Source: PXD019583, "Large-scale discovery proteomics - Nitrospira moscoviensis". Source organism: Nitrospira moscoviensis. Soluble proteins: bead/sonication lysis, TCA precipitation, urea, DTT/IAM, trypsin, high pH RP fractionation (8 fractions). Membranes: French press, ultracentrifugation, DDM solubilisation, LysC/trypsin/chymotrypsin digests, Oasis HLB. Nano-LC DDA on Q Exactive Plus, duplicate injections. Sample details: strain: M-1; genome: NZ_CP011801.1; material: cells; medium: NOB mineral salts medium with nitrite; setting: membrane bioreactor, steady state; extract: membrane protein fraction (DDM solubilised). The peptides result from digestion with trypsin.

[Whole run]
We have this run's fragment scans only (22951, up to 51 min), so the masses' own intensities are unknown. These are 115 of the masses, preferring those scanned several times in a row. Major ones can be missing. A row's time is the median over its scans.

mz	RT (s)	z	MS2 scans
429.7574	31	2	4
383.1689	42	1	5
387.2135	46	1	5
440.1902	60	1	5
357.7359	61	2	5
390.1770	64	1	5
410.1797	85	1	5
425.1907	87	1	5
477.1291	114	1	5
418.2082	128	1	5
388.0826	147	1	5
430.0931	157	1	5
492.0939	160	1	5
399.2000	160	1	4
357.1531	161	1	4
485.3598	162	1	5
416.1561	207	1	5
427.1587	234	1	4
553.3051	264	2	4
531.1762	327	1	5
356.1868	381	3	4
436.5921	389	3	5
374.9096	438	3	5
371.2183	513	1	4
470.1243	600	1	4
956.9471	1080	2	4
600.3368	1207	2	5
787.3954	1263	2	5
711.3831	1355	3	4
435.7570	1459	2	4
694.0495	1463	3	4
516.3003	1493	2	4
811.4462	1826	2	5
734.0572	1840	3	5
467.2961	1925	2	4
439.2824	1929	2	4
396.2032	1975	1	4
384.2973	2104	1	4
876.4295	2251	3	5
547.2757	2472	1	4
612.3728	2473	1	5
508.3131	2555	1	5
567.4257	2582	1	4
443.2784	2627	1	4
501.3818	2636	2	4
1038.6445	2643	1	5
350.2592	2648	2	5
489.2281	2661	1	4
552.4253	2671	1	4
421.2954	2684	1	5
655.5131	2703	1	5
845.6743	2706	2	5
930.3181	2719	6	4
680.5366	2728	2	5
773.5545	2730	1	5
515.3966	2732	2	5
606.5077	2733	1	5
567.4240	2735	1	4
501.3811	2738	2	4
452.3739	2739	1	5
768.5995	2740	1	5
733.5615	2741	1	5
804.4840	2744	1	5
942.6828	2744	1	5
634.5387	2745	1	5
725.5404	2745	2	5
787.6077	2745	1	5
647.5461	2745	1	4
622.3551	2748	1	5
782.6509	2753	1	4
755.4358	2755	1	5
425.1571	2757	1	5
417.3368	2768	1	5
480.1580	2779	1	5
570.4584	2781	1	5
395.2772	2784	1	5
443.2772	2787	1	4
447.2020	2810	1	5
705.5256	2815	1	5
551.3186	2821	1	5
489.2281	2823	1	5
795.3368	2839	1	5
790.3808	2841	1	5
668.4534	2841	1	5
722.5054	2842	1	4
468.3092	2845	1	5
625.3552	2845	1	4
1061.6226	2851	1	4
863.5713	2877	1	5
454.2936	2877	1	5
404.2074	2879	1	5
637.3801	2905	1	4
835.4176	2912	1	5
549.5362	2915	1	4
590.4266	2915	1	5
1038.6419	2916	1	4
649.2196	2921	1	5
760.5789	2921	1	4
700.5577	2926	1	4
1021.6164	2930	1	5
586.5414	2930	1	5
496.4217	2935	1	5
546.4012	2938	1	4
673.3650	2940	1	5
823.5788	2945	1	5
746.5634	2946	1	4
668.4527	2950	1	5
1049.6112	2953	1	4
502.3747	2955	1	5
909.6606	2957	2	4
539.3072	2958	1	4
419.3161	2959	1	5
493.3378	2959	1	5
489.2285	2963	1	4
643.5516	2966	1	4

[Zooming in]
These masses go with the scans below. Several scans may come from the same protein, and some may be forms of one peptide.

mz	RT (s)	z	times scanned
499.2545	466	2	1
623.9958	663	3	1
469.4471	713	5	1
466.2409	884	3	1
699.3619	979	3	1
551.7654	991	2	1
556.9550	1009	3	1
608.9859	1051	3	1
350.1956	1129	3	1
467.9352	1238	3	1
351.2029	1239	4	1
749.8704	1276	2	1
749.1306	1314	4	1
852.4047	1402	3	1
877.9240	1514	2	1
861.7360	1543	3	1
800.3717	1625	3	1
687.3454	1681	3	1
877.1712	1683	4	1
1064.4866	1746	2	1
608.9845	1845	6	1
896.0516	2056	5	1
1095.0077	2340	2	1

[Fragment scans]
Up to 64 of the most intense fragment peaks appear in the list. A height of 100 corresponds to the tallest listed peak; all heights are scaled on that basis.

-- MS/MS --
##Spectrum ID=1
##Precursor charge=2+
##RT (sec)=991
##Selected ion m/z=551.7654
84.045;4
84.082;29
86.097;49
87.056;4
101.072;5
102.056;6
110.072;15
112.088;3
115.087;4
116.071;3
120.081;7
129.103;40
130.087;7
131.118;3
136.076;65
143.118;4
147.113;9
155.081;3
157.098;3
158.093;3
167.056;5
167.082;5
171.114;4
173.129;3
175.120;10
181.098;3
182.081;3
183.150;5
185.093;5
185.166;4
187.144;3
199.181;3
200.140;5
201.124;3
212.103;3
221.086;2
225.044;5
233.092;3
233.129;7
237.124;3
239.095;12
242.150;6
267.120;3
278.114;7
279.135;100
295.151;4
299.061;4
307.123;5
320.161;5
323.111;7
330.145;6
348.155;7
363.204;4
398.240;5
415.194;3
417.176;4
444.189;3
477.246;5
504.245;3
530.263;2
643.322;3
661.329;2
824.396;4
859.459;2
Ranked matches:
* AKYNPSYPY (confidence 99%)
Protein: Putative Nitrite oxidoreductase, alpha subunit (NITMOv2_4538, A0A0K2GJY5)
What each peak is: 84.082 (Imm-K-NH3), 87.056 (Imm-N), 136.076 (Imm-Y), 182.081 (y1), 200.140 (b2), 279.135 (y2), 330.145 (internal PSY-H2O), 348.155 (internal PSY), 363.204 (b3), 477.246 (b4), 643.322 (b6-H2O), 661.329 (b6), 824.396 (b7)

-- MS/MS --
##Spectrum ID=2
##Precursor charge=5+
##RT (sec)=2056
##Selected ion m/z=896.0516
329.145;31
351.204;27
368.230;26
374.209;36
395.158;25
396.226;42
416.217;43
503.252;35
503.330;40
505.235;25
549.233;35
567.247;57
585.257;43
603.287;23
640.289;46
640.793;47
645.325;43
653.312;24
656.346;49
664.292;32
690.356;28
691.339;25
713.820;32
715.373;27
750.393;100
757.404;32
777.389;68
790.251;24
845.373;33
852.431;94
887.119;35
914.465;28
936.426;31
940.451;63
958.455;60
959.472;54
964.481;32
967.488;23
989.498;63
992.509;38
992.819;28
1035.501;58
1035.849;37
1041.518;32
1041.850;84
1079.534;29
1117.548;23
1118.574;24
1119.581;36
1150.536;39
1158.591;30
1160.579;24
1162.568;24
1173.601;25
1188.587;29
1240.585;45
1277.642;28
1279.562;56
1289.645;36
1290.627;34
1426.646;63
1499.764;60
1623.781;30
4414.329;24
Ranked matches:
* EGPEATPYLPNAIFTTN[Ammonia-loss]PFVRPDDYGIPITAQHHDDKTVR (confidence 20%)
* EGPEATPYLPNAIFTTNPFVRPDDYGIPITAQ[Ammonia-loss]HHDDKTVR (confidence 5%)
* EGPEATPYLPN[Ammonia-loss]AIFTTNPFVRPDDYGIPITAQHHDDKTVR (confidence 5%)
* another sequence or form (confidence 70%)
Protein: Putative Nitrite oxidoreductase, alpha subunit (NITMOv2_4538, A0A0K2GJY5), if the peptide is right
What each peak is under the best match: 374.209 (internal PYL), 395.158 (b4-H2O), 396.226 (internal LPNA), 503.330 (y4), 567.247 (b6-H2O), 585.257 (b6), 645.325 (y11-H2O++), 664.292 (b7-H2O), 715.373 (y6-H2O), 750.393 (y13-H2O++), 845.373 (b8), 852.431 (y7-H2O), 940.451 (b9-H2O), 958.455 (b9), 989.498 (y8-H2O), 992.819 (y26+++), 1041.850 (y27+++), 1079.534 (y28+++), 1117.548 (y9-H2O), 1158.591 (y20-H2O++), 1173.601 (y31+++), 1188.587 (y10-H2O), 1240.585 (b12), 1289.645 (y11-H2O), 1290.627 (y22++), 1499.764 (y13-H2O)

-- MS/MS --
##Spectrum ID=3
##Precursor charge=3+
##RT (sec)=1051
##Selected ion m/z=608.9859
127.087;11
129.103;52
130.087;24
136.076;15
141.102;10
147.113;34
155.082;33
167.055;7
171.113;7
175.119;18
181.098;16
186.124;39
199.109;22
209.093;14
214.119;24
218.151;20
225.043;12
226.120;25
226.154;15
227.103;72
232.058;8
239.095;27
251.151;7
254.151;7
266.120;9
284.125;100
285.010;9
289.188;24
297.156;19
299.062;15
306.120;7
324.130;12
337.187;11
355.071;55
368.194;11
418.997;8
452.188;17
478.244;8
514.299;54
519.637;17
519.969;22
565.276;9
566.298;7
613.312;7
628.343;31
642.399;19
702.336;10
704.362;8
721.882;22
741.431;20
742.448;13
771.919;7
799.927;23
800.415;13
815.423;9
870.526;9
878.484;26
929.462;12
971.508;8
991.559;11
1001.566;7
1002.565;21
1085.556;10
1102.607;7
Ranked matches:
* [Formyl]-TPGVGEHQLHINPQAAK (confidence 90%)
Protein: Putative Nitrite oxidoreductase, alpha subunit (NITMOv2_4538, A0A0K2GJY5)
What each peak is: 127.087 (internal PG-CO), 129.103 (y1-H2O), 130.087 (y1-NH3), 147.113 (y1), 155.082 (internal PG), 199.109 (a2), 209.093 (b2-H2O), 214.119 (internal GVG), 218.151 (y2), 226.120 (internal PQ), 227.103 (b2), 251.151 (internal LH), 254.151 (internal PGV), 284.125 (b3), 289.188 (y3), 297.156 (internal PQA), 306.120 (internal GEH-H2O), 324.130 (internal GEH), 368.194 (internal PQAA), 452.188 (internal GEHQ), 514.299 (y5), 628.343 (y6), 721.882 (y13++), 741.431 (y7), 799.927 (y15++), 878.484 (y8), 1102.607 (y10-NH3)

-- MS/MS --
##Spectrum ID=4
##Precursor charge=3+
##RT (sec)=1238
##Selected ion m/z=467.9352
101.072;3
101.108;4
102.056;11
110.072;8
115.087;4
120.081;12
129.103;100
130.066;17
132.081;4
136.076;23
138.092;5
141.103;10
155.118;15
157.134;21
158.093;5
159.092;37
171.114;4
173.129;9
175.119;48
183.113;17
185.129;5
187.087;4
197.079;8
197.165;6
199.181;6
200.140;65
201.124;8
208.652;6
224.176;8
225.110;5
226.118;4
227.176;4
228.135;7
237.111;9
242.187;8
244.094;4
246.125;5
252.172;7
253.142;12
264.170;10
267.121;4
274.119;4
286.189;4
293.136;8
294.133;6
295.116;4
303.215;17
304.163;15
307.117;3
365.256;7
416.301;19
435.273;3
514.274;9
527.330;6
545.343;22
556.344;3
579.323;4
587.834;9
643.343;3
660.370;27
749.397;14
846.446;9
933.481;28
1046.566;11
Ranked matches:
* NIKLSWDEIKR (confidence 99%)
Protein: Putative Nitrite oxidoreductase, alpha subunit (NITMOv2_4538, A0A0K2GJY5)
What each peak is: 101.108 (Imm-K), 102.056 (Imm-E), 158.093 (y1-NH3), 159.092 (Imm-W), 173.129 (internal LS-CO), 175.119 (y1), 183.113 (internal LS-H2O), 200.140 (a2), 201.124 (internal LS), 208.652 (y3++), 228.135 (b2), 242.187 (internal IK), 246.125 (internal SW-CO), 264.170 (y4-H2O++), 274.119 (internal SW), 286.189 (y2-NH3), 303.215 (y2), 416.301 (y3), 527.330 (y4-H2O), 545.343 (y4), 556.344 (b5), 579.323 (y9-NH3++), 587.834 (y9++), 643.343 (y5-NH3), 660.370 (y5), 846.446 (y6), 933.481 (y7), 1046.566 (y8)

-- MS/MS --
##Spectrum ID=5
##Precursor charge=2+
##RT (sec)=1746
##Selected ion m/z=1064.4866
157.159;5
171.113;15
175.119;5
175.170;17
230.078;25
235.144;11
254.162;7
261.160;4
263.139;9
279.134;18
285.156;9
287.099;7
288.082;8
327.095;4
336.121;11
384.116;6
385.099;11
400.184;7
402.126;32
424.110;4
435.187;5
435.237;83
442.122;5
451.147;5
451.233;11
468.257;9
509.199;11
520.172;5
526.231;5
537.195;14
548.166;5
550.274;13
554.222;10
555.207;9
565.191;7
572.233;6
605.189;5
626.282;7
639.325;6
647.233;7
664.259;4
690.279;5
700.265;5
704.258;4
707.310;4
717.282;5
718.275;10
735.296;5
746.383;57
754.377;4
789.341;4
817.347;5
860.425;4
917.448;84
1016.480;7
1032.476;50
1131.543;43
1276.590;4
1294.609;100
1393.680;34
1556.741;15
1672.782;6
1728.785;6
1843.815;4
Ranked matches:
* GINDGDYVYVDGNPVDRPY (confidence 99%)
Protein: Putative Nitrite oxidoreductase, alpha subunit (NITMOv2_4538, A0A0K2GJY5)
What each peak is: 171.113 (b2), 230.078 (internal ND), 235.144 (internal YV-CO), 254.162 (internal RP), 263.139 (internal YV), 279.134 (y2), 285.156 (b3), 287.099 (internal NDG), 288.082 (internal DGD), 336.121 (internal GDY), 400.184 (b4), 402.126 (internal NDGD), 435.187 (internal GDYV), 435.237 (y3), 451.147 (internal DGDY), 468.257 (internal PVDR), 554.222 (b6-H2O), 555.207 (b6-NH3), 572.233 (b6), 717.282 (b7-H2O), 718.275 (b7-NH3), 735.296 (b7), 746.383 (y6), 860.425 (y7), 917.448 (y8), 1032.476 (y9), 1131.543 (y10), 1276.590 (y11-H2O), 1294.609 (y11), 1393.680 (y12), 1556.741 (y13), 1728.785 (y15), 1843.815 (y16)

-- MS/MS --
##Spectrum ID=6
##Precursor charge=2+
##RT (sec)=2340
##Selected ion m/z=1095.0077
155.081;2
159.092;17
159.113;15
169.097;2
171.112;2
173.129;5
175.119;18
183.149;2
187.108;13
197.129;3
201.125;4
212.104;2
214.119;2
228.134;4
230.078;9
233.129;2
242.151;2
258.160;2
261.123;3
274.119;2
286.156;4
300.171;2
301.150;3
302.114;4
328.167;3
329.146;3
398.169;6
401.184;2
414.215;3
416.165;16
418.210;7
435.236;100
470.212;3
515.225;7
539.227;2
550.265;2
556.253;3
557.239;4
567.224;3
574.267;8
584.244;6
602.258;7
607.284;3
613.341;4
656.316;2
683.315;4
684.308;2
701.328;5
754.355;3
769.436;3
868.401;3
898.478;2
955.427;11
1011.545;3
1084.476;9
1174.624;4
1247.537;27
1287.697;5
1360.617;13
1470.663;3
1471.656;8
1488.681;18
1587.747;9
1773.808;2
Ranked matches:
* SVNDWVQIYESNFGDPYR (confidence 99%)
Protein: Putative Nitrite oxidoreductase, alpha subunit (NITMOv2_4538, A0A0K2GJY5)
What each peak is: 159.092 (Imm-W), 159.113 (a2), 169.097 (b2-H2O), 175.119 (y1), 187.108 (b2), 214.119 (internal VN), 228.134 (internal VQ), 230.078 (internal ND), 233.129 (internal PY-CO), 242.151 (internal QI), 258.160 (internal WV-CO), 261.123 (internal PY), 274.119 (internal DW-CO), 286.156 (internal WV), 301.150 (b3), 302.114 (internal DW), 329.146 (internal VND), 398.169 (b4-H2O), 401.184 (internal DWV), 414.215 (internal WVQ), 418.210 (y3-NH3), 435.236 (y3), 515.225 (internal VNDW), 550.265 (y4), 574.267 (a5), 584.244 (b5-H2O), 602.258 (b5), 607.284 (y5), 683.315 (b6-H2O), 701.328 (b6), 754.355 (y6), 868.401 (y7), 955.427 (y8), 1084.476 (y9), 1247.537 (y10), 1360.617 (y11), 1470.663 (y12-H2O), 1471.656 (y12-NH3), 1488.681 (y12), 1587.747 (y13)

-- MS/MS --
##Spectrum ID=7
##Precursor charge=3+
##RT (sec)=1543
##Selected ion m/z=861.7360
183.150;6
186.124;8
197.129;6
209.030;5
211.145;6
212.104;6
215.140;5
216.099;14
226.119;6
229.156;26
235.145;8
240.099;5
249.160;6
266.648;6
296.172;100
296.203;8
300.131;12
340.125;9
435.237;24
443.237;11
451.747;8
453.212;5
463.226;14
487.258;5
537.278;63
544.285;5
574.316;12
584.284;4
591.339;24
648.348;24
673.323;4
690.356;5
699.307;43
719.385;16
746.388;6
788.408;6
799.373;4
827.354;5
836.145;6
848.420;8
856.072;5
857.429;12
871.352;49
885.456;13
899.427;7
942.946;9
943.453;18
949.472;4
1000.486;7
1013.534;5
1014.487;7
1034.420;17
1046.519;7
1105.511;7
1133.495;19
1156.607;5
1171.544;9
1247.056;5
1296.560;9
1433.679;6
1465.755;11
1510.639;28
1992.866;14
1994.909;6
Ranked matches:
* [Formyl]-DRGINDGDYVYVDGNPVDRPYR (confidence 85%)
* another sequence or form (confidence 15%)
Protein: Putative Nitrite oxidoreductase, alpha subunit (NITMOv2_4538, A0A0K2GJY5)
What each peak is: 197.129 (internal PV), 212.104 (internal NP), 296.172 (y4++), 300.131 (b2), 340.125 (b3-NH3), 435.237 (y3), 443.237 (y7-NH3++), 451.747 (y7++), 453.212 (b4-NH3), 537.278 (y9++), 574.316 (y4-NH3), 584.284 (b5), 591.339 (y4), 699.307 (b6), 788.408 (y6-NH3), 848.420 (y14-NH3++), 856.072 (precursor-NH3+++), 871.352 (b8), 885.456 (y7-NH3), 942.946 (y16++), 943.453 (y16++ M+1), 1034.420 (b9), 1105.511 (y19-NH3++), 1133.495 (b10), 1171.544 (y10-NH3), 1296.560 (b11), 1433.679 (y12-NH3), 1510.639 (b13), 1992.866 (b18)

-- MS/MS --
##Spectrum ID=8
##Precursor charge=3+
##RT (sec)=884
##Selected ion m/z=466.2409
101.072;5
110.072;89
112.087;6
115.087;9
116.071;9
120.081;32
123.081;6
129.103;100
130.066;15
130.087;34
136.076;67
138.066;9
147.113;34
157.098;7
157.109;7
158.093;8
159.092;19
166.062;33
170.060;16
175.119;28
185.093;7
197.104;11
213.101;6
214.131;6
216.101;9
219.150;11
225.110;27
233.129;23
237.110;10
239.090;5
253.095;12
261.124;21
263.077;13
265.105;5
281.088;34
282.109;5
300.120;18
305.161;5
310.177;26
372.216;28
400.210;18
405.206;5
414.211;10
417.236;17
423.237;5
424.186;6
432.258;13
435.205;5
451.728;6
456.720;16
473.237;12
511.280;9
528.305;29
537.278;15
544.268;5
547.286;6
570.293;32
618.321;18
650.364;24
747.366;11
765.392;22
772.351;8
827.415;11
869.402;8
Ranked matches:
* RGWKPSDPYYK (confidence 99%)
Protein: Putative Nitrite oxidoreductase, alpha subunit (NITMOv2_4538, A0A0K2GJY5)
What each peak is: 112.087 (Imm-R-NH3), 129.103 (y1-H2O), 130.087 (y1-NH3), 136.076 (Imm-Y), 147.113 (y1), 159.092 (Imm-W), 197.104 (b2-NH3), 214.131 (b2), 282.109 (internal PSD-H2O), 300.120 (internal PSD), 310.177 (y2), 372.216 (a3), 400.210 (b3), 405.206 (b7-H2O++), 414.211 (b7++), 424.186 (internal PYY), 435.205 (y7++), 473.237 (y3), 511.280 (b4-NH3), 528.305 (b4), 544.268 (b9++), 570.293 (y4), 772.351 (y6), 827.415 (b7), 869.402 (y7)

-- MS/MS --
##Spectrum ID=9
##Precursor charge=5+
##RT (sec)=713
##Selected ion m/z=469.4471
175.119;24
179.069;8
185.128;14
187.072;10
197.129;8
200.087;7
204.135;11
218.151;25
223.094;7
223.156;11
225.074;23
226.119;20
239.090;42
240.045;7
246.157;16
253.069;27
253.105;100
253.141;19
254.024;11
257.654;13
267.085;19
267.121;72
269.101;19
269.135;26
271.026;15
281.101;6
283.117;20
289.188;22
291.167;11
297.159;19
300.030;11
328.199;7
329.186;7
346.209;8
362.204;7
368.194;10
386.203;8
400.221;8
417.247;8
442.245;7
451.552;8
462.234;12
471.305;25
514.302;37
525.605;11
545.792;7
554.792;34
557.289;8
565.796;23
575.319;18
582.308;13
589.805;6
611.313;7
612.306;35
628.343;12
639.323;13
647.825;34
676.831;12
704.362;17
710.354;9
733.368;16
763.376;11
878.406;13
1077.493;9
Compared with scan 3, the neutral mass is about 518.26 Da heavier. Shared peaks include that scan's y2, y3, y5 and y6.
Ranked matches:
* M[Oxidation]DKRTPGVGEHQLHINPQAAK (confidence 90%)
Protein: Putative Nitrite oxidoreductase, alpha subunit (NITMOv2_4538, A0A0K2GJY5)
What each peak is: 218.151 (y2), 257.654 (y5++), 289.188 (y3), 400.221 (y4-NH3), 417.247 (y4), 451.552 (b12+++), 514.302 (y5), 611.313 (y6-NH3), 628.343 (y6), 676.831 (b12++), 733.368 (b13++)

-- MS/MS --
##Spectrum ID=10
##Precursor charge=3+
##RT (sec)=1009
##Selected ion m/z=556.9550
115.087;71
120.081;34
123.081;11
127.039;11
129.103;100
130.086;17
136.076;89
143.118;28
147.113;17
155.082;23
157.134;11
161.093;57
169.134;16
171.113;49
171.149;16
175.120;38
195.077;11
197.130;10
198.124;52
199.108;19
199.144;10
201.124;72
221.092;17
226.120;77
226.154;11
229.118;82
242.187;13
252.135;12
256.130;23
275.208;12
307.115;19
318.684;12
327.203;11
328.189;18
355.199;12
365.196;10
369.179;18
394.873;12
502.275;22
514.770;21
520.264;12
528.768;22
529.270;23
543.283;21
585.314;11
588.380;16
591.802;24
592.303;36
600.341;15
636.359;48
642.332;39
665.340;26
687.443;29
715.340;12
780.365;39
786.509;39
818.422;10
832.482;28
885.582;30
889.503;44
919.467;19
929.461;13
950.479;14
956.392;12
Ranked matches:
* TPGVGEHQLHINPQAA (confidence 99%)
Protein: Putative Nitrite oxidoreductase, alpha subunit (NITMOv2_4538, A0A0K2GJY5)
What each peak is: 161.093 (y2), 171.113 (a2), 199.108 (b2), 256.130 (b3), 327.203 (a4), 355.199 (b4), 369.179 (y4-NH3), 528.768 (b10++), 529.270 (b10++ M+1), 585.314 (b11++), 642.332 (b12++), 919.467 (b9)

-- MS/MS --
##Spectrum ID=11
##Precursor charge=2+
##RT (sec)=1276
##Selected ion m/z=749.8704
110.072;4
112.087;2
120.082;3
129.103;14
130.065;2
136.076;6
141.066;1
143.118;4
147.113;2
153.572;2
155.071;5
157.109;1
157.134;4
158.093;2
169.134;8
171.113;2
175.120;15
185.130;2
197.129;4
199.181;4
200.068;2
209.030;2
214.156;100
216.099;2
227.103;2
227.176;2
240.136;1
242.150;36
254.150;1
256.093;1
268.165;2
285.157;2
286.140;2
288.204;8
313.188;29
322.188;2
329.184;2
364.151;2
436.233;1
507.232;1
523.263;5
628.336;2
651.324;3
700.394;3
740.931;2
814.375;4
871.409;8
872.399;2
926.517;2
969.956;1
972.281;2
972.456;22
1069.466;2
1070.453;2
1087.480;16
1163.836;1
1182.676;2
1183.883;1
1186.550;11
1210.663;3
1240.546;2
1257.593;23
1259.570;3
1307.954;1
Ranked matches:
* [Carbamidomethyl]-AIAVDTGYQSNFR (confidence 70%)
* another sequence or form (confidence 30%)
Protein: Putative Nitrite oxidoreductase, alpha subunit (NITMOv2_4538, A0A0K2GJY5), if the peptide is right
What each peak is: 112.087 (Imm-R-NH3), 120.082 (Imm-F), 136.076 (Imm-Y), 143.118 (internal AV-CO), 157.109 (y1-H2O), 157.134 (internal IA-CO), 158.093 (y1-NH3), 171.113 (internal AV), 175.120 (y1), 185.130 (internal IA), 214.156 (a2), 216.099 (internal QS), 242.150 (b2), 286.140 (internal AVD), 313.188 (b3), 322.188 (y2), 436.233 (y3), 523.263 (y4), 628.336 (b6), 651.324 (y5), 871.409 (y7), 972.456 (y8), 1069.466 (y9-H2O), 1070.453 (y9-NH3), 1087.480 (y9), 1186.550 (y10), 1257.593 (y11)

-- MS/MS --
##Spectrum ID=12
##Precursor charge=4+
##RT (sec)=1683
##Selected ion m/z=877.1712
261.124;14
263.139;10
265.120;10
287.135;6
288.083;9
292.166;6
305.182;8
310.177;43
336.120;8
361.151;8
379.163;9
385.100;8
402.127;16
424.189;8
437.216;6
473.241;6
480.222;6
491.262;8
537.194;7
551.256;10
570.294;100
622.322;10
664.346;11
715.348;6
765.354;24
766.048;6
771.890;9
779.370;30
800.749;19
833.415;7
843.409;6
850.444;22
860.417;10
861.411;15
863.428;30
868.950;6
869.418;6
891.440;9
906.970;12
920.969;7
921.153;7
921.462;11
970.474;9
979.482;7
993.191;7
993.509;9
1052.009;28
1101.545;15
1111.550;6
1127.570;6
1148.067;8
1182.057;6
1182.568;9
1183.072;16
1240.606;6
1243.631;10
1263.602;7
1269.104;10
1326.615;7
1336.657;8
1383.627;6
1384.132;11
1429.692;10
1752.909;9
Relative to scan 8, this peptide measures about 2108.95 Da heavier. Shared peaks include that scan's y2, y3, y4 and y7.
Ranked matches:
* GINDGDYVYVDGNPVDRPYRGWKPSDPYYK (confidence 90%)
Protein: Putative Nitrite oxidoreductase, alpha subunit (NITMOv2_4538, A0A0K2GJY5)
What each peak is: 288.083 (internal DGD), 292.166 (y2-H2O), 310.177 (y2), 336.120 (internal GDY), 402.127 (internal NDGD), 424.189 (internal PYY), 473.241 (y3), 570.294 (y4), 869.418 (y7), 891.440 (y22+++), 906.970 (y14++), 979.482 (y8-H2O), 1148.067 (y19++), 1240.606 (y10), 1336.657 (y22++)

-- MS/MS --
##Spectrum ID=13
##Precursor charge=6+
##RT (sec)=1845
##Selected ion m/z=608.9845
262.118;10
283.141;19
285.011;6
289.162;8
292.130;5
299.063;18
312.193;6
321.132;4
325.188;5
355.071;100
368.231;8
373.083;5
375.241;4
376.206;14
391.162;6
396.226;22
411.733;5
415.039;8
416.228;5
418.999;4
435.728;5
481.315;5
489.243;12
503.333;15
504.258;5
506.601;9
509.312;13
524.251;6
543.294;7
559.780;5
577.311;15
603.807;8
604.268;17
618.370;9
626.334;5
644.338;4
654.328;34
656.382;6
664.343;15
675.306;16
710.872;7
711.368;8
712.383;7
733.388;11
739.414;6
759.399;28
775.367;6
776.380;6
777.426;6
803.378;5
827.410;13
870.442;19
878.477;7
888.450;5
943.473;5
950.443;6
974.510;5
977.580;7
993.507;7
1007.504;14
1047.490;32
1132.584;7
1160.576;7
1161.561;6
Ranked matches:
* LPNAIFTTNPFVRPDDYGIPITAQHHDDKTVR (confidence 90%)
Protein: Putative Nitrite oxidoreductase, alpha subunit (NITMOv2_4538, A0A0K2GJY5)
What each peak is: 283.141 (internal PNA), 312.193 (internal PIT), 325.188 (b3), 368.231 (a4), 375.241 (y3), 396.226 (b4), 435.728 (y7++), 481.315 (a5), 503.333 (y4), 504.258 (y8++), 506.601 (y13+++), 509.312 (b5), 543.294 (internal PNAIF), 559.780 (y9-NH3++), 603.807 (y10++), 654.328 (y11++), 656.382 (b6), 710.872 (y12++), 711.368 (y12++ M+1), 712.383 (internal PFVRPD), 733.388 (y6), 739.414 (b7-H2O), 759.399 (y13++), 870.442 (y7), 1007.504 (y8)

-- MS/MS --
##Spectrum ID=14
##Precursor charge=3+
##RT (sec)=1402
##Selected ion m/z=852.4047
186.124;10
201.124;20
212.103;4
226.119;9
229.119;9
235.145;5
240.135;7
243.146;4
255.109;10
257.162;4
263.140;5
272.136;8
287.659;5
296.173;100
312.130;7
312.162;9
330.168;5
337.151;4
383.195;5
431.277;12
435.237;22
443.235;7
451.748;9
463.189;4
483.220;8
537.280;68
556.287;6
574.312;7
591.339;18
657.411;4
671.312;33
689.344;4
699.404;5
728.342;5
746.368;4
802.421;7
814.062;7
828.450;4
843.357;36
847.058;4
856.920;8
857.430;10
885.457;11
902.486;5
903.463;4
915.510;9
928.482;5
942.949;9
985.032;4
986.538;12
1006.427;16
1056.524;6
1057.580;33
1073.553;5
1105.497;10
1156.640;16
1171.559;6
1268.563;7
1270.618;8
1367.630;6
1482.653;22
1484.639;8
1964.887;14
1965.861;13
Relative to scan 7, this peptide measures about 27.99 Da lighter. Recurring here: that scan's y3, y4, y4++, y7++, y9++ and y16++. Moved by the same mass: scan 7's b2 to 272.136, b5 to 556.287, b6 to 671.312, b8 to 843.357, b9 to 1006.427.
Ranked matches:
* DRGINDGDYVYVDGNPVDRPYR (confidence 99%)
Protein: Putative Nitrite oxidoreductase, alpha subunit (NITMOv2_4538, A0A0K2GJY5)
What each peak is: 212.103 (internal NP), 235.145 (internal YV-CO), 255.109 (b2-NH3), 263.140 (internal YV), 272.136 (b2), 287.659 (y4-NH3++), 296.173 (y4++), 312.130 (b3-NH3), 435.237 (y3), 443.235 (y7-NH3++), 451.748 (y7++), 537.280 (y9++), 556.287 (b5), 574.312 (y4-NH3), 591.339 (y4), 671.312 (b6), 689.344 (y5-NH3), 728.342 (b7), 814.062 (y21+++), 843.357 (b8), 856.920 (y14++), 885.457 (y7-NH3), 902.486 (y7), 942.949 (y16++), 1006.427 (b9), 1056.524 (y9-NH3), 1073.553 (y9), 1105.497 (b10), 1171.559 (y10-NH3), 1268.563 (b11), 1270.618 (y11-NH3), 1367.630 (b12), 1482.653 (b13), 1964.887 (b18)

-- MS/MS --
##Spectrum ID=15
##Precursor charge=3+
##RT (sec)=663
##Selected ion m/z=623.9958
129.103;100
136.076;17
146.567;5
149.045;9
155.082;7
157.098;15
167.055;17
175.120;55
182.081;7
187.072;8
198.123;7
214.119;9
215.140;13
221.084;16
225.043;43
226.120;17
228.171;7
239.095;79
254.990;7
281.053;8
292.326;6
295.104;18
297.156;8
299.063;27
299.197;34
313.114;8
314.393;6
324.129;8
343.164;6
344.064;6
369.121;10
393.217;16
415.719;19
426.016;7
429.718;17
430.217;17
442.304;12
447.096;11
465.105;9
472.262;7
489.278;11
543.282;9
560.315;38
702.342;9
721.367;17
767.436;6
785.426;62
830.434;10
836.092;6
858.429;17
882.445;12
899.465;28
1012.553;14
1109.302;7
Ranked matches:
* GVGEHQLHINPQAAKDR (confidence 99%)
Protein: Putative Nitrite oxidoreductase, alpha subunit (NITMOv2_4538, A0A0K2GJY5)
What each peak is: 129.103 (a2), 157.098 (b2), 175.120 (y1), 187.072 (internal GE), 198.123 (internal PQ-CO), 214.119 (b3), 226.120 (internal PQ), 297.156 (internal PQA), 324.129 (internal GEH), 343.164 (b4), 393.217 (y7++), 429.718 (b8++), 430.217 (b8++ M+1), 489.278 (y4), 543.282 (b10++), 560.315 (y5), 721.367 (b7), 785.426 (y7), 830.434 (a8), 858.429 (b8), 882.445 (y8-NH3), 899.465 (y8), 1012.553 (y9)

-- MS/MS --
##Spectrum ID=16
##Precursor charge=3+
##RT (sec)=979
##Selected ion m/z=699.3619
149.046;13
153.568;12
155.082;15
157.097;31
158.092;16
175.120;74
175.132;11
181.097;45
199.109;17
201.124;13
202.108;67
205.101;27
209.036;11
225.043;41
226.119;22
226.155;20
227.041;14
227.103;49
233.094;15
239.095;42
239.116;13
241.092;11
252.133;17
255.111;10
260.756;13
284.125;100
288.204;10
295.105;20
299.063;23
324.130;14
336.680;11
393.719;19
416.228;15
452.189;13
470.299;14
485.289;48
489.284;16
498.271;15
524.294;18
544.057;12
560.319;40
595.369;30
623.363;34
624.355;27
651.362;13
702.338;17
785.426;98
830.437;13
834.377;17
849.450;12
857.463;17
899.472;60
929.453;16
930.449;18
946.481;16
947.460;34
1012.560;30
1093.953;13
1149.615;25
Compared with scan 3, this peptide measures about 271.13 Da heavier. Shared peaks include scan 3's b2 and b3. Moved by the same mass: that scan's y2 to 489.284 (y4 here), y3 to 560.319 (y5 here), y5 to 785.426 (y7 here), y6 to 899.472 (y8 here), y7 to 1012.560 (y9 here).
Ranked matches:
* [Formyl]-TPGVGEHQLHINPQAAKDR (confidence 85%)
* another sequence or form (confidence 15%)
Protein: Putative Nitrite oxidoreductase, alpha subunit (NITMOv2_4538, A0A0K2GJY5)
What each peak is: 155.082 (internal PG), 157.097 (internal GV), 158.092 (y1-NH3), 175.120 (y1), 199.109 (a2), 226.119 (internal PQ), 227.103 (b2), 284.125 (b3), 324.130 (internal GEH), 452.189 (internal GEHQ), 489.284 (y4), 498.271 (y9-NH3++), 560.319 (y5), 785.426 (y7), 834.377 (b8), 899.472 (y8), 929.453 (b9-H2O), 930.449 (b9-H2O M+1), 947.460 (b9), 1012.560 (y9), 1149.615 (y10)

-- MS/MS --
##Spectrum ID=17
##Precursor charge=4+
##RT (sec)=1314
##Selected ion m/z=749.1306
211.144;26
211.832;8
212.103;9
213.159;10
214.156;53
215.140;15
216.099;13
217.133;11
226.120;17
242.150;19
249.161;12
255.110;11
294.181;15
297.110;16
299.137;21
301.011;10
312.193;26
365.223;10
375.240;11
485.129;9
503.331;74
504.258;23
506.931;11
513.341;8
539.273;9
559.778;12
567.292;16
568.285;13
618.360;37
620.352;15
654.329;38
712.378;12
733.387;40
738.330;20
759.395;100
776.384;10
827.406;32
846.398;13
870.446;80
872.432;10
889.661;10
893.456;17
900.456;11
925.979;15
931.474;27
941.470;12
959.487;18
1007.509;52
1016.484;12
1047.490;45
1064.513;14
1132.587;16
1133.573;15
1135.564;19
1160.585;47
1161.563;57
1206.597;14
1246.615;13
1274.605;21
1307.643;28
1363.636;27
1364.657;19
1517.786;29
Relative to scan 13, this peptide measures about 655.37 Da lighter. Recurring here: scan 13's y3, y4, y6, y7, y8, y8++, y11++ and y13++.
Ranked matches:
* TTNPFVRPDDYGIPITAQHHDDKTVR (confidence 90%)
Protein: Putative Nitrite oxidoreductase, alpha subunit (NITMOv2_4538, A0A0K2GJY5)
What each peak is: 211.144 (internal IP), 212.103 (internal NP), 215.140 (internal IT), 216.099 (internal TN), 294.181 (internal PIT-H2O), 299.137 (b3-H2O), 312.193 (internal PIT), 375.240 (y3), 503.331 (y4), 504.258 (y8++), 559.778 (y9-NH3++), 568.285 (y9++), 618.360 (y5), 654.329 (y11++), 712.378 (internal PFVRPD), 733.387 (y6), 759.395 (y13++), 870.446 (y7), 925.979 (y16++), 1007.509 (y8), 1135.564 (y9), 1206.597 (y10), 1307.643 (y11), 1363.636 (b12), 1517.786 (y13)

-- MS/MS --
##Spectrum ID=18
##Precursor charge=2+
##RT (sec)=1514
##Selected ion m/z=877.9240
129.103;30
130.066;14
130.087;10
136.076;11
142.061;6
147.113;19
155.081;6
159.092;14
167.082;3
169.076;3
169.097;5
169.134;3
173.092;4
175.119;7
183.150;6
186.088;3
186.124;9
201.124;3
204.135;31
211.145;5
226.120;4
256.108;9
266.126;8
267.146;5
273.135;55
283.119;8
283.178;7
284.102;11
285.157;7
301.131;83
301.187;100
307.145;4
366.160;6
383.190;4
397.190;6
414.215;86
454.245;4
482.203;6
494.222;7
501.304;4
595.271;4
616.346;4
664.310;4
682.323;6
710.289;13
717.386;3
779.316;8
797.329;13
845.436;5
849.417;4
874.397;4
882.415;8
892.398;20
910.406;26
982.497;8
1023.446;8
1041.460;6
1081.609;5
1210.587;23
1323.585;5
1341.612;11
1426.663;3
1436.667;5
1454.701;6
Ranked matches:
* NWLMPMHQTDSLPGK (confidence 99%)
Protein: Putative Nitrite oxidoreductase, alpha subunit (NITMOv2_4538, A0A0K2GJY5)
What each peak is: 129.103 (y1-H2O), 130.087 (y1-NH3), 147.113 (y1), 155.081 (internal PG), 159.092 (Imm-W), 183.150 (internal LP-CO), 186.124 (y2-H2O), 201.124 (internal SL), 204.135 (y2), 211.145 (internal LP), 266.126 (internal HQ), 273.135 (a2), 283.119 (b2-H2O), 283.178 (y3-H2O), 284.102 (b2-NH3), 301.131 (b2), 301.187 (y3), 366.160 (internal PMH), 397.190 (b3-NH3), 414.215 (b3), 482.203 (internal HQTD), 494.222 (internal PMHQ), 501.304 (y5), 710.289 (internal PMHQTD), 717.386 (y7), 845.436 (y8), 882.415 (a7), 892.398 (b7-H2O), 910.406 (b7), 982.497 (y9), 1210.587 (y11), 1454.701 (y13)

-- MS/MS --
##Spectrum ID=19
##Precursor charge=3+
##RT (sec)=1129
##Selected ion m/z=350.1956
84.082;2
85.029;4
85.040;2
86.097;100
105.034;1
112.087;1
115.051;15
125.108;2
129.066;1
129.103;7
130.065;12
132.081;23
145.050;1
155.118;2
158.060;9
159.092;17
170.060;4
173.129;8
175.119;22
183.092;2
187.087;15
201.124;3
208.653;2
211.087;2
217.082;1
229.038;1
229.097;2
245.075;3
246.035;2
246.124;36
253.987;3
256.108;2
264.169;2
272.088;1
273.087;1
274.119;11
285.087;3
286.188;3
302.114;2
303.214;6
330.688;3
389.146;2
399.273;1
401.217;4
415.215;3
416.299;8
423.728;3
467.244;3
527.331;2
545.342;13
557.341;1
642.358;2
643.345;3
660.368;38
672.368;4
Ranked matches:
* LSWDEIKR at M+2 (confidence 99%)
Protein: Putative Nitrite oxidoreductase, alpha subunit (NITMOv2_4538, A0A0K2GJY5)
What each peak is: 84.082 (Imm-K-NH3), 86.097 (Imm-L/I), 112.087 (Imm-R-NH3), 159.092 (Imm-W), 173.129 (a2), 175.119 (y1), 201.124 (b2), 208.653 (y3++), 217.082 (internal DE-CO), 245.075 (internal DE), 246.124 (internal SW-CO), 256.108 (internal SW-H2O), 264.169 (y4-H2O++), 274.119 (internal SW), 286.188 (y2-NH3), 302.114 (internal WD), 303.214 (y2), 330.688 (y5++), 389.146 (internal SWD), 399.273 (y3-NH3), 415.215 (y6-NH3++), 416.299 (y3), 423.728 (y6++), 467.244 (y7++), 527.331 (y4-H2O), 545.342 (y4), 642.358 (y5-H2O), 643.345 (y5-NH3), 660.368 (y5)

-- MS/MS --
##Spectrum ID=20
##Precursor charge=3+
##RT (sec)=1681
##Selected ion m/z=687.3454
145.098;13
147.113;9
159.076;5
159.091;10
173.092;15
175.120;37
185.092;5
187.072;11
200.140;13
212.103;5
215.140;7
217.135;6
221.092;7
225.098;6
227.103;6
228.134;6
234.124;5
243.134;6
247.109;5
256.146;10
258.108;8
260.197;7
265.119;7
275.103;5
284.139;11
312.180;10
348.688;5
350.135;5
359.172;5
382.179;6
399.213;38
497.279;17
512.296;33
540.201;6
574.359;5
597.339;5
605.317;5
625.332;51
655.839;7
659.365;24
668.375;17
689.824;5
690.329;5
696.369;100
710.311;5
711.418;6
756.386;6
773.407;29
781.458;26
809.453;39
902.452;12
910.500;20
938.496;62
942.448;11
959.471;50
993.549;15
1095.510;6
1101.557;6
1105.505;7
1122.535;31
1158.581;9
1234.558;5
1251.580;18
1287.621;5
Ranked matches:
* RIEPEAIEYGENFISHR (confidence 99%)
Protein: Putative Nitrite oxidoreductase, alpha subunit (NITMOv2_4538, A0A0K2GJY5)
What each peak is: 159.076 (internal GE-CO), 175.120 (y1), 187.072 (internal GE), 215.140 (internal IE-CO), 221.092 (internal YG), 225.098 (internal SH), 227.103 (internal EP), 243.134 (internal IE), 312.180 (y2), 348.688 (b6++), 350.135 (internal EYG), 399.213 (y3), 512.296 (y4), 597.339 (a5), 625.332 (b5), 659.365 (y5), 668.375 (a6), 696.369 (b6), 756.386 (y6-NH3), 773.407 (y6), 781.458 (a7), 809.453 (b7), 902.452 (y7), 910.500 (a8), 938.496 (b8), 942.448 (y8-NH3), 959.471 (y8), 1101.557 (b9), 1105.505 (y9-NH3), 1122.535 (y9), 1158.581 (b10), 1234.558 (y10-NH3), 1251.580 (y10), 1287.621 (b11)

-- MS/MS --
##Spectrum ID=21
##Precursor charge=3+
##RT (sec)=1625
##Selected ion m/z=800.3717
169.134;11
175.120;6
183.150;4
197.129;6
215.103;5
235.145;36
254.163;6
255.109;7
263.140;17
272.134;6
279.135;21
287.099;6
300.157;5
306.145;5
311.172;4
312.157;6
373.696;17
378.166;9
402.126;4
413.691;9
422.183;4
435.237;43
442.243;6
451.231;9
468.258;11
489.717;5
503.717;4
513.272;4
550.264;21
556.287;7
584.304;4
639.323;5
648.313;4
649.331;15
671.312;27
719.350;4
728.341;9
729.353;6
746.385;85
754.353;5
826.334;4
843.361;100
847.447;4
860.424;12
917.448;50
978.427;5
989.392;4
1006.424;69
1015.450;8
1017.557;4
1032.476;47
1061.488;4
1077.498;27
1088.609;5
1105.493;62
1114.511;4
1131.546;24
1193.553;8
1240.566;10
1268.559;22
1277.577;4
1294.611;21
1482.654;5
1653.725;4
Compared with scan 14, the neutral mass is about 156.10 Da lighter. Shared peaks include that scan's b5, b6, b7, b8, b9, b10, b11 and b13. Shifted by that mass, divided by the ion's charge: scan 14's y3 to 279.135 (y2 here), y4 to 435.237 (y3 here), y7 to 746.385 (y6 here), y7++ to 373.696 (y6++ here), y9 to 917.448 (y8 here).
Ranked matches:
* DRGINDGDYVYVDGNPVDRPY (confidence 99%)
Protein: Putative Nitrite oxidoreductase, alpha subunit (NITMOv2_4538, A0A0K2GJY5)
What each peak is: 169.134 (internal PV-CO), 197.129 (internal PV), 215.103 (internal VD), 235.145 (internal YV-CO), 254.163 (internal RP), 255.109 (b2-NH3), 263.140 (internal YV), 272.134 (b2), 279.135 (y2), 287.099 (internal NDG), 311.172 (internal NPV), 312.157 (internal PVD), 373.696 (y6++), 378.166 (internal DYV), 402.126 (internal NDGD), 422.183 (b8++), 435.237 (y3), 442.243 (b4), 468.258 (internal PVDR), 503.717 (b9++), 550.264 (y4), 556.287 (b5), 649.331 (y5), 671.312 (b6), 728.341 (b7), 729.353 (y6-NH3), 746.385 (y6), 826.334 (b8-NH3), 843.361 (b8), 860.424 (y7), 917.448 (y8), 978.427 (a9), 989.392 (b9-NH3), 1006.424 (b9), 1015.450 (y9-NH3), 1032.476 (y9), 1077.498 (a10), 1105.493 (b10), 1114.511 (y10-NH3), 1131.546 (y10), 1240.566 (a11), 1268.559 (b11), 1277.577 (y11-NH3), 1294.611 (y11), 1482.654 (b13), 1653.725 (b15)

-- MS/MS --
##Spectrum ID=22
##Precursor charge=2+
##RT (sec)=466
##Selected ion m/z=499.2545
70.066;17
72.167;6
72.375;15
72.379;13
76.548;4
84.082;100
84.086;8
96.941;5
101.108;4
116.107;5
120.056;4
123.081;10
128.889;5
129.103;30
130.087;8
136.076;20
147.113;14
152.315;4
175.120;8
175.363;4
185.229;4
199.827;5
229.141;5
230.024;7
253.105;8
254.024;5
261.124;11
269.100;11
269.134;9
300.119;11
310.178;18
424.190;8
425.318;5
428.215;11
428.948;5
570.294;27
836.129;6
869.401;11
Relative to scan 8, the neutral mass is about 399.21 Da lighter. Recurring here: that scan's y1, y2, y4 and y7. Shifted by that mass: that scan's b7 to 428.215 (b4 here).
Ranked matches:
* KPSDPYYK (confidence 98%)
Protein: Putative Nitrite oxidoreductase, alpha subunit (NITMOv2_4538, A0A0K2GJY5)
What each peak is: 70.066 (Imm-P), 84.082 (Imm-K-NH3), 101.108 (a1), 129.103 (y1-H2O), 130.087 (y1-NH3), 136.076 (Imm-Y), 147.113 (y1), 300.119 (internal PSD), 310.178 (y2), 424.190 (internal PYY), 428.215 (b4), 570.294 (y4), 869.401 (y7)

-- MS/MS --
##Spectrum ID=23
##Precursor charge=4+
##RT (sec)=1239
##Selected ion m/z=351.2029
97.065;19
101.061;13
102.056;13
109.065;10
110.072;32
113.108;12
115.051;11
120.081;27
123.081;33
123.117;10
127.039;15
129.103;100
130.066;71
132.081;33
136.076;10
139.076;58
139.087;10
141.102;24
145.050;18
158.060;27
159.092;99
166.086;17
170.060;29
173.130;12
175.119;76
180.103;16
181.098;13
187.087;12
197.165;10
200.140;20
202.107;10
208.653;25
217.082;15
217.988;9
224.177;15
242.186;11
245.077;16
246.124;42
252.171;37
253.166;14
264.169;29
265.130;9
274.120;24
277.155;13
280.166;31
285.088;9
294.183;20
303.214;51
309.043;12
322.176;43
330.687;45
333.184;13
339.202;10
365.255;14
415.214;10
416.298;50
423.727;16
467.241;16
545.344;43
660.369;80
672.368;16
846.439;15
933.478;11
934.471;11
The same neutral mass as scan 4, at another charge and at about the same time. The peaks in common include scan 4's y1, y2, y3, y3++, y4, y5, y6 and y7.
Ranked matches:
* NIKLSWDEIKR (confidence 99%)
Protein: Putative Nitrite oxidoreductase, alpha subunit (NITMOv2_4538, A0A0K2GJY5)
What each peak is: 102.056 (Imm-E), 159.092 (Imm-W), 175.119 (y1), 200.140 (a2), 208.653 (y3++), 264.169 (y4-H2O++), 303.214 (y2), 322.176 (y5-NH3++), 330.687 (y5++), 339.202 (b3-NH3), 415.214 (y6-NH3++), 416.298 (y3), 423.727 (y6++), 467.241 (y7++), 545.344 (y4), 660.369 (y5), 846.439 (y6), 933.478 (y7)

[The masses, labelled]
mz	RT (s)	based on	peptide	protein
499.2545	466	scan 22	KPSDPYYK	Putative Nitrite oxidoreductase, alpha subunit (A0A0K2GJY5)
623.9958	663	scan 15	GVGEHQLHINPQAAKDR	Putative Nitrite oxidoreductase, alpha subunit (A0A0K2GJY5)
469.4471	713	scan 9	M[Oxidation]DKRTPGVGEHQLHINPQAAK	Putative Nitrite oxidoreductase, alpha subunit (A0A0K2GJY5)
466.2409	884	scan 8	RGWKPSDPYYK	Putative Nitrite oxidoreductase, alpha subunit (A0A0K2GJY5)
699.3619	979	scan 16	[Formyl]-TPGVGEHQLHINPQAAKDR	Putative Nitrite oxidoreductase, alpha subunit (A0A0K2GJY5)
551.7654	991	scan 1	AKYNPSYPY	Putative Nitrite oxidoreductase, alpha subunit (A0A0K2GJY5)
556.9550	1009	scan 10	TPGVGEHQLHINPQAA	Putative Nitrite oxidoreductase, alpha subunit (A0A0K2GJY5)
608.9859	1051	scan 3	[Formyl]-TPGVGEHQLHINPQAAK	Putative Nitrite oxidoreductase, alpha subunit (A0A0K2GJY5)
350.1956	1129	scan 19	LSWDEIKR at M+2	Putative Nitrite oxidoreductase, alpha subunit (A0A0K2GJY5)
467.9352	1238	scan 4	NIKLSWDEIKR	Putative Nitrite oxidoreductase, alpha subunit (A0A0K2GJY5)
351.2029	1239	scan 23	NIKLSWDEIKR	Putative Nitrite oxidoreductase, alpha subunit (A0A0K2GJY5)
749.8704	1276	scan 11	[Carbamidomethyl]-AIAVDTGYQSNFR (uncertain)	Putative Nitrite oxidoreductase, alpha subunit (A0A0K2GJY5), if the peptide is right
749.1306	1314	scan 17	TTNPFVRPDDYGIPITAQHHDDKTVR	Putative Nitrite oxidoreductase, alpha subunit (A0A0K2GJY5)
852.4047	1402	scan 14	DRGINDGDYVYVDGNPVDRPYR	Putative Nitrite oxidoreductase, alpha subunit (A0A0K2GJY5)
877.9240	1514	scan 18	NWLMPMHQTDSLPGK	Putative Nitrite oxidoreductase, alpha subunit (A0A0K2GJY5)
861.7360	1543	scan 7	[Formyl]-DRGINDGDYVYVDGNPVDRPYR	Putative Nitrite oxidoreductase, alpha subunit (A0A0K2GJY5)
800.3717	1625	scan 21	DRGINDGDYVYVDGNPVDRPY	Putative Nitrite oxidoreductase, alpha subunit (A0A0K2GJY5)
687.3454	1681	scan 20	RIEPEAIEYGENFISHR	Putative Nitrite oxidoreductase, alpha subunit (A0A0K2GJY5)
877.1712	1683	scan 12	GINDGDYVYVDGNPVDRPYRGWKPSDPYYK	Putative Nitrite oxidoreductase, alpha subunit (A0A0K2GJY5)
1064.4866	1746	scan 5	GINDGDYVYVDGNPVDRPY	Putative Nitrite oxidoreductase, alpha subunit (A0A0K2GJY5)
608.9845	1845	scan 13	LPNAIFTTNPFVRPDDYGIPITAQHHDDKTVR	Putative Nitrite oxidoreductase, alpha subunit (A0A0K2GJY5)
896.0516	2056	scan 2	EGPEATPYLPNAIFTTN[Ammonia-loss]PFVRPDDYGIPITAQHHDDKTVR (only a guess)	Putative Nitrite oxidoreductase, alpha subunit (A0A0K2GJY5), if the peptide is right
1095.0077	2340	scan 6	SVNDWVQIYESNFGDPYR	Putative Nitrite oxidoreductase, alpha subunit (A0A0K2GJY5)

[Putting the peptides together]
- Scans 1, 3, 4, 5, 6, 7, 8, 9, 10, 12, 13, 14, 15, 16, 17, 18, 19, 20, 21, 22 and 23: 19 peptides of Putative Nitrite oxidoreductase, alpha subunit (NITMOv2_4538, A0A0K2GJY5). These scans cover residues 828-844, 853-895, 923-993, 1001-1009 and 1059-1073 of its 1145 residues. Scans 2 and 11 may belong here too.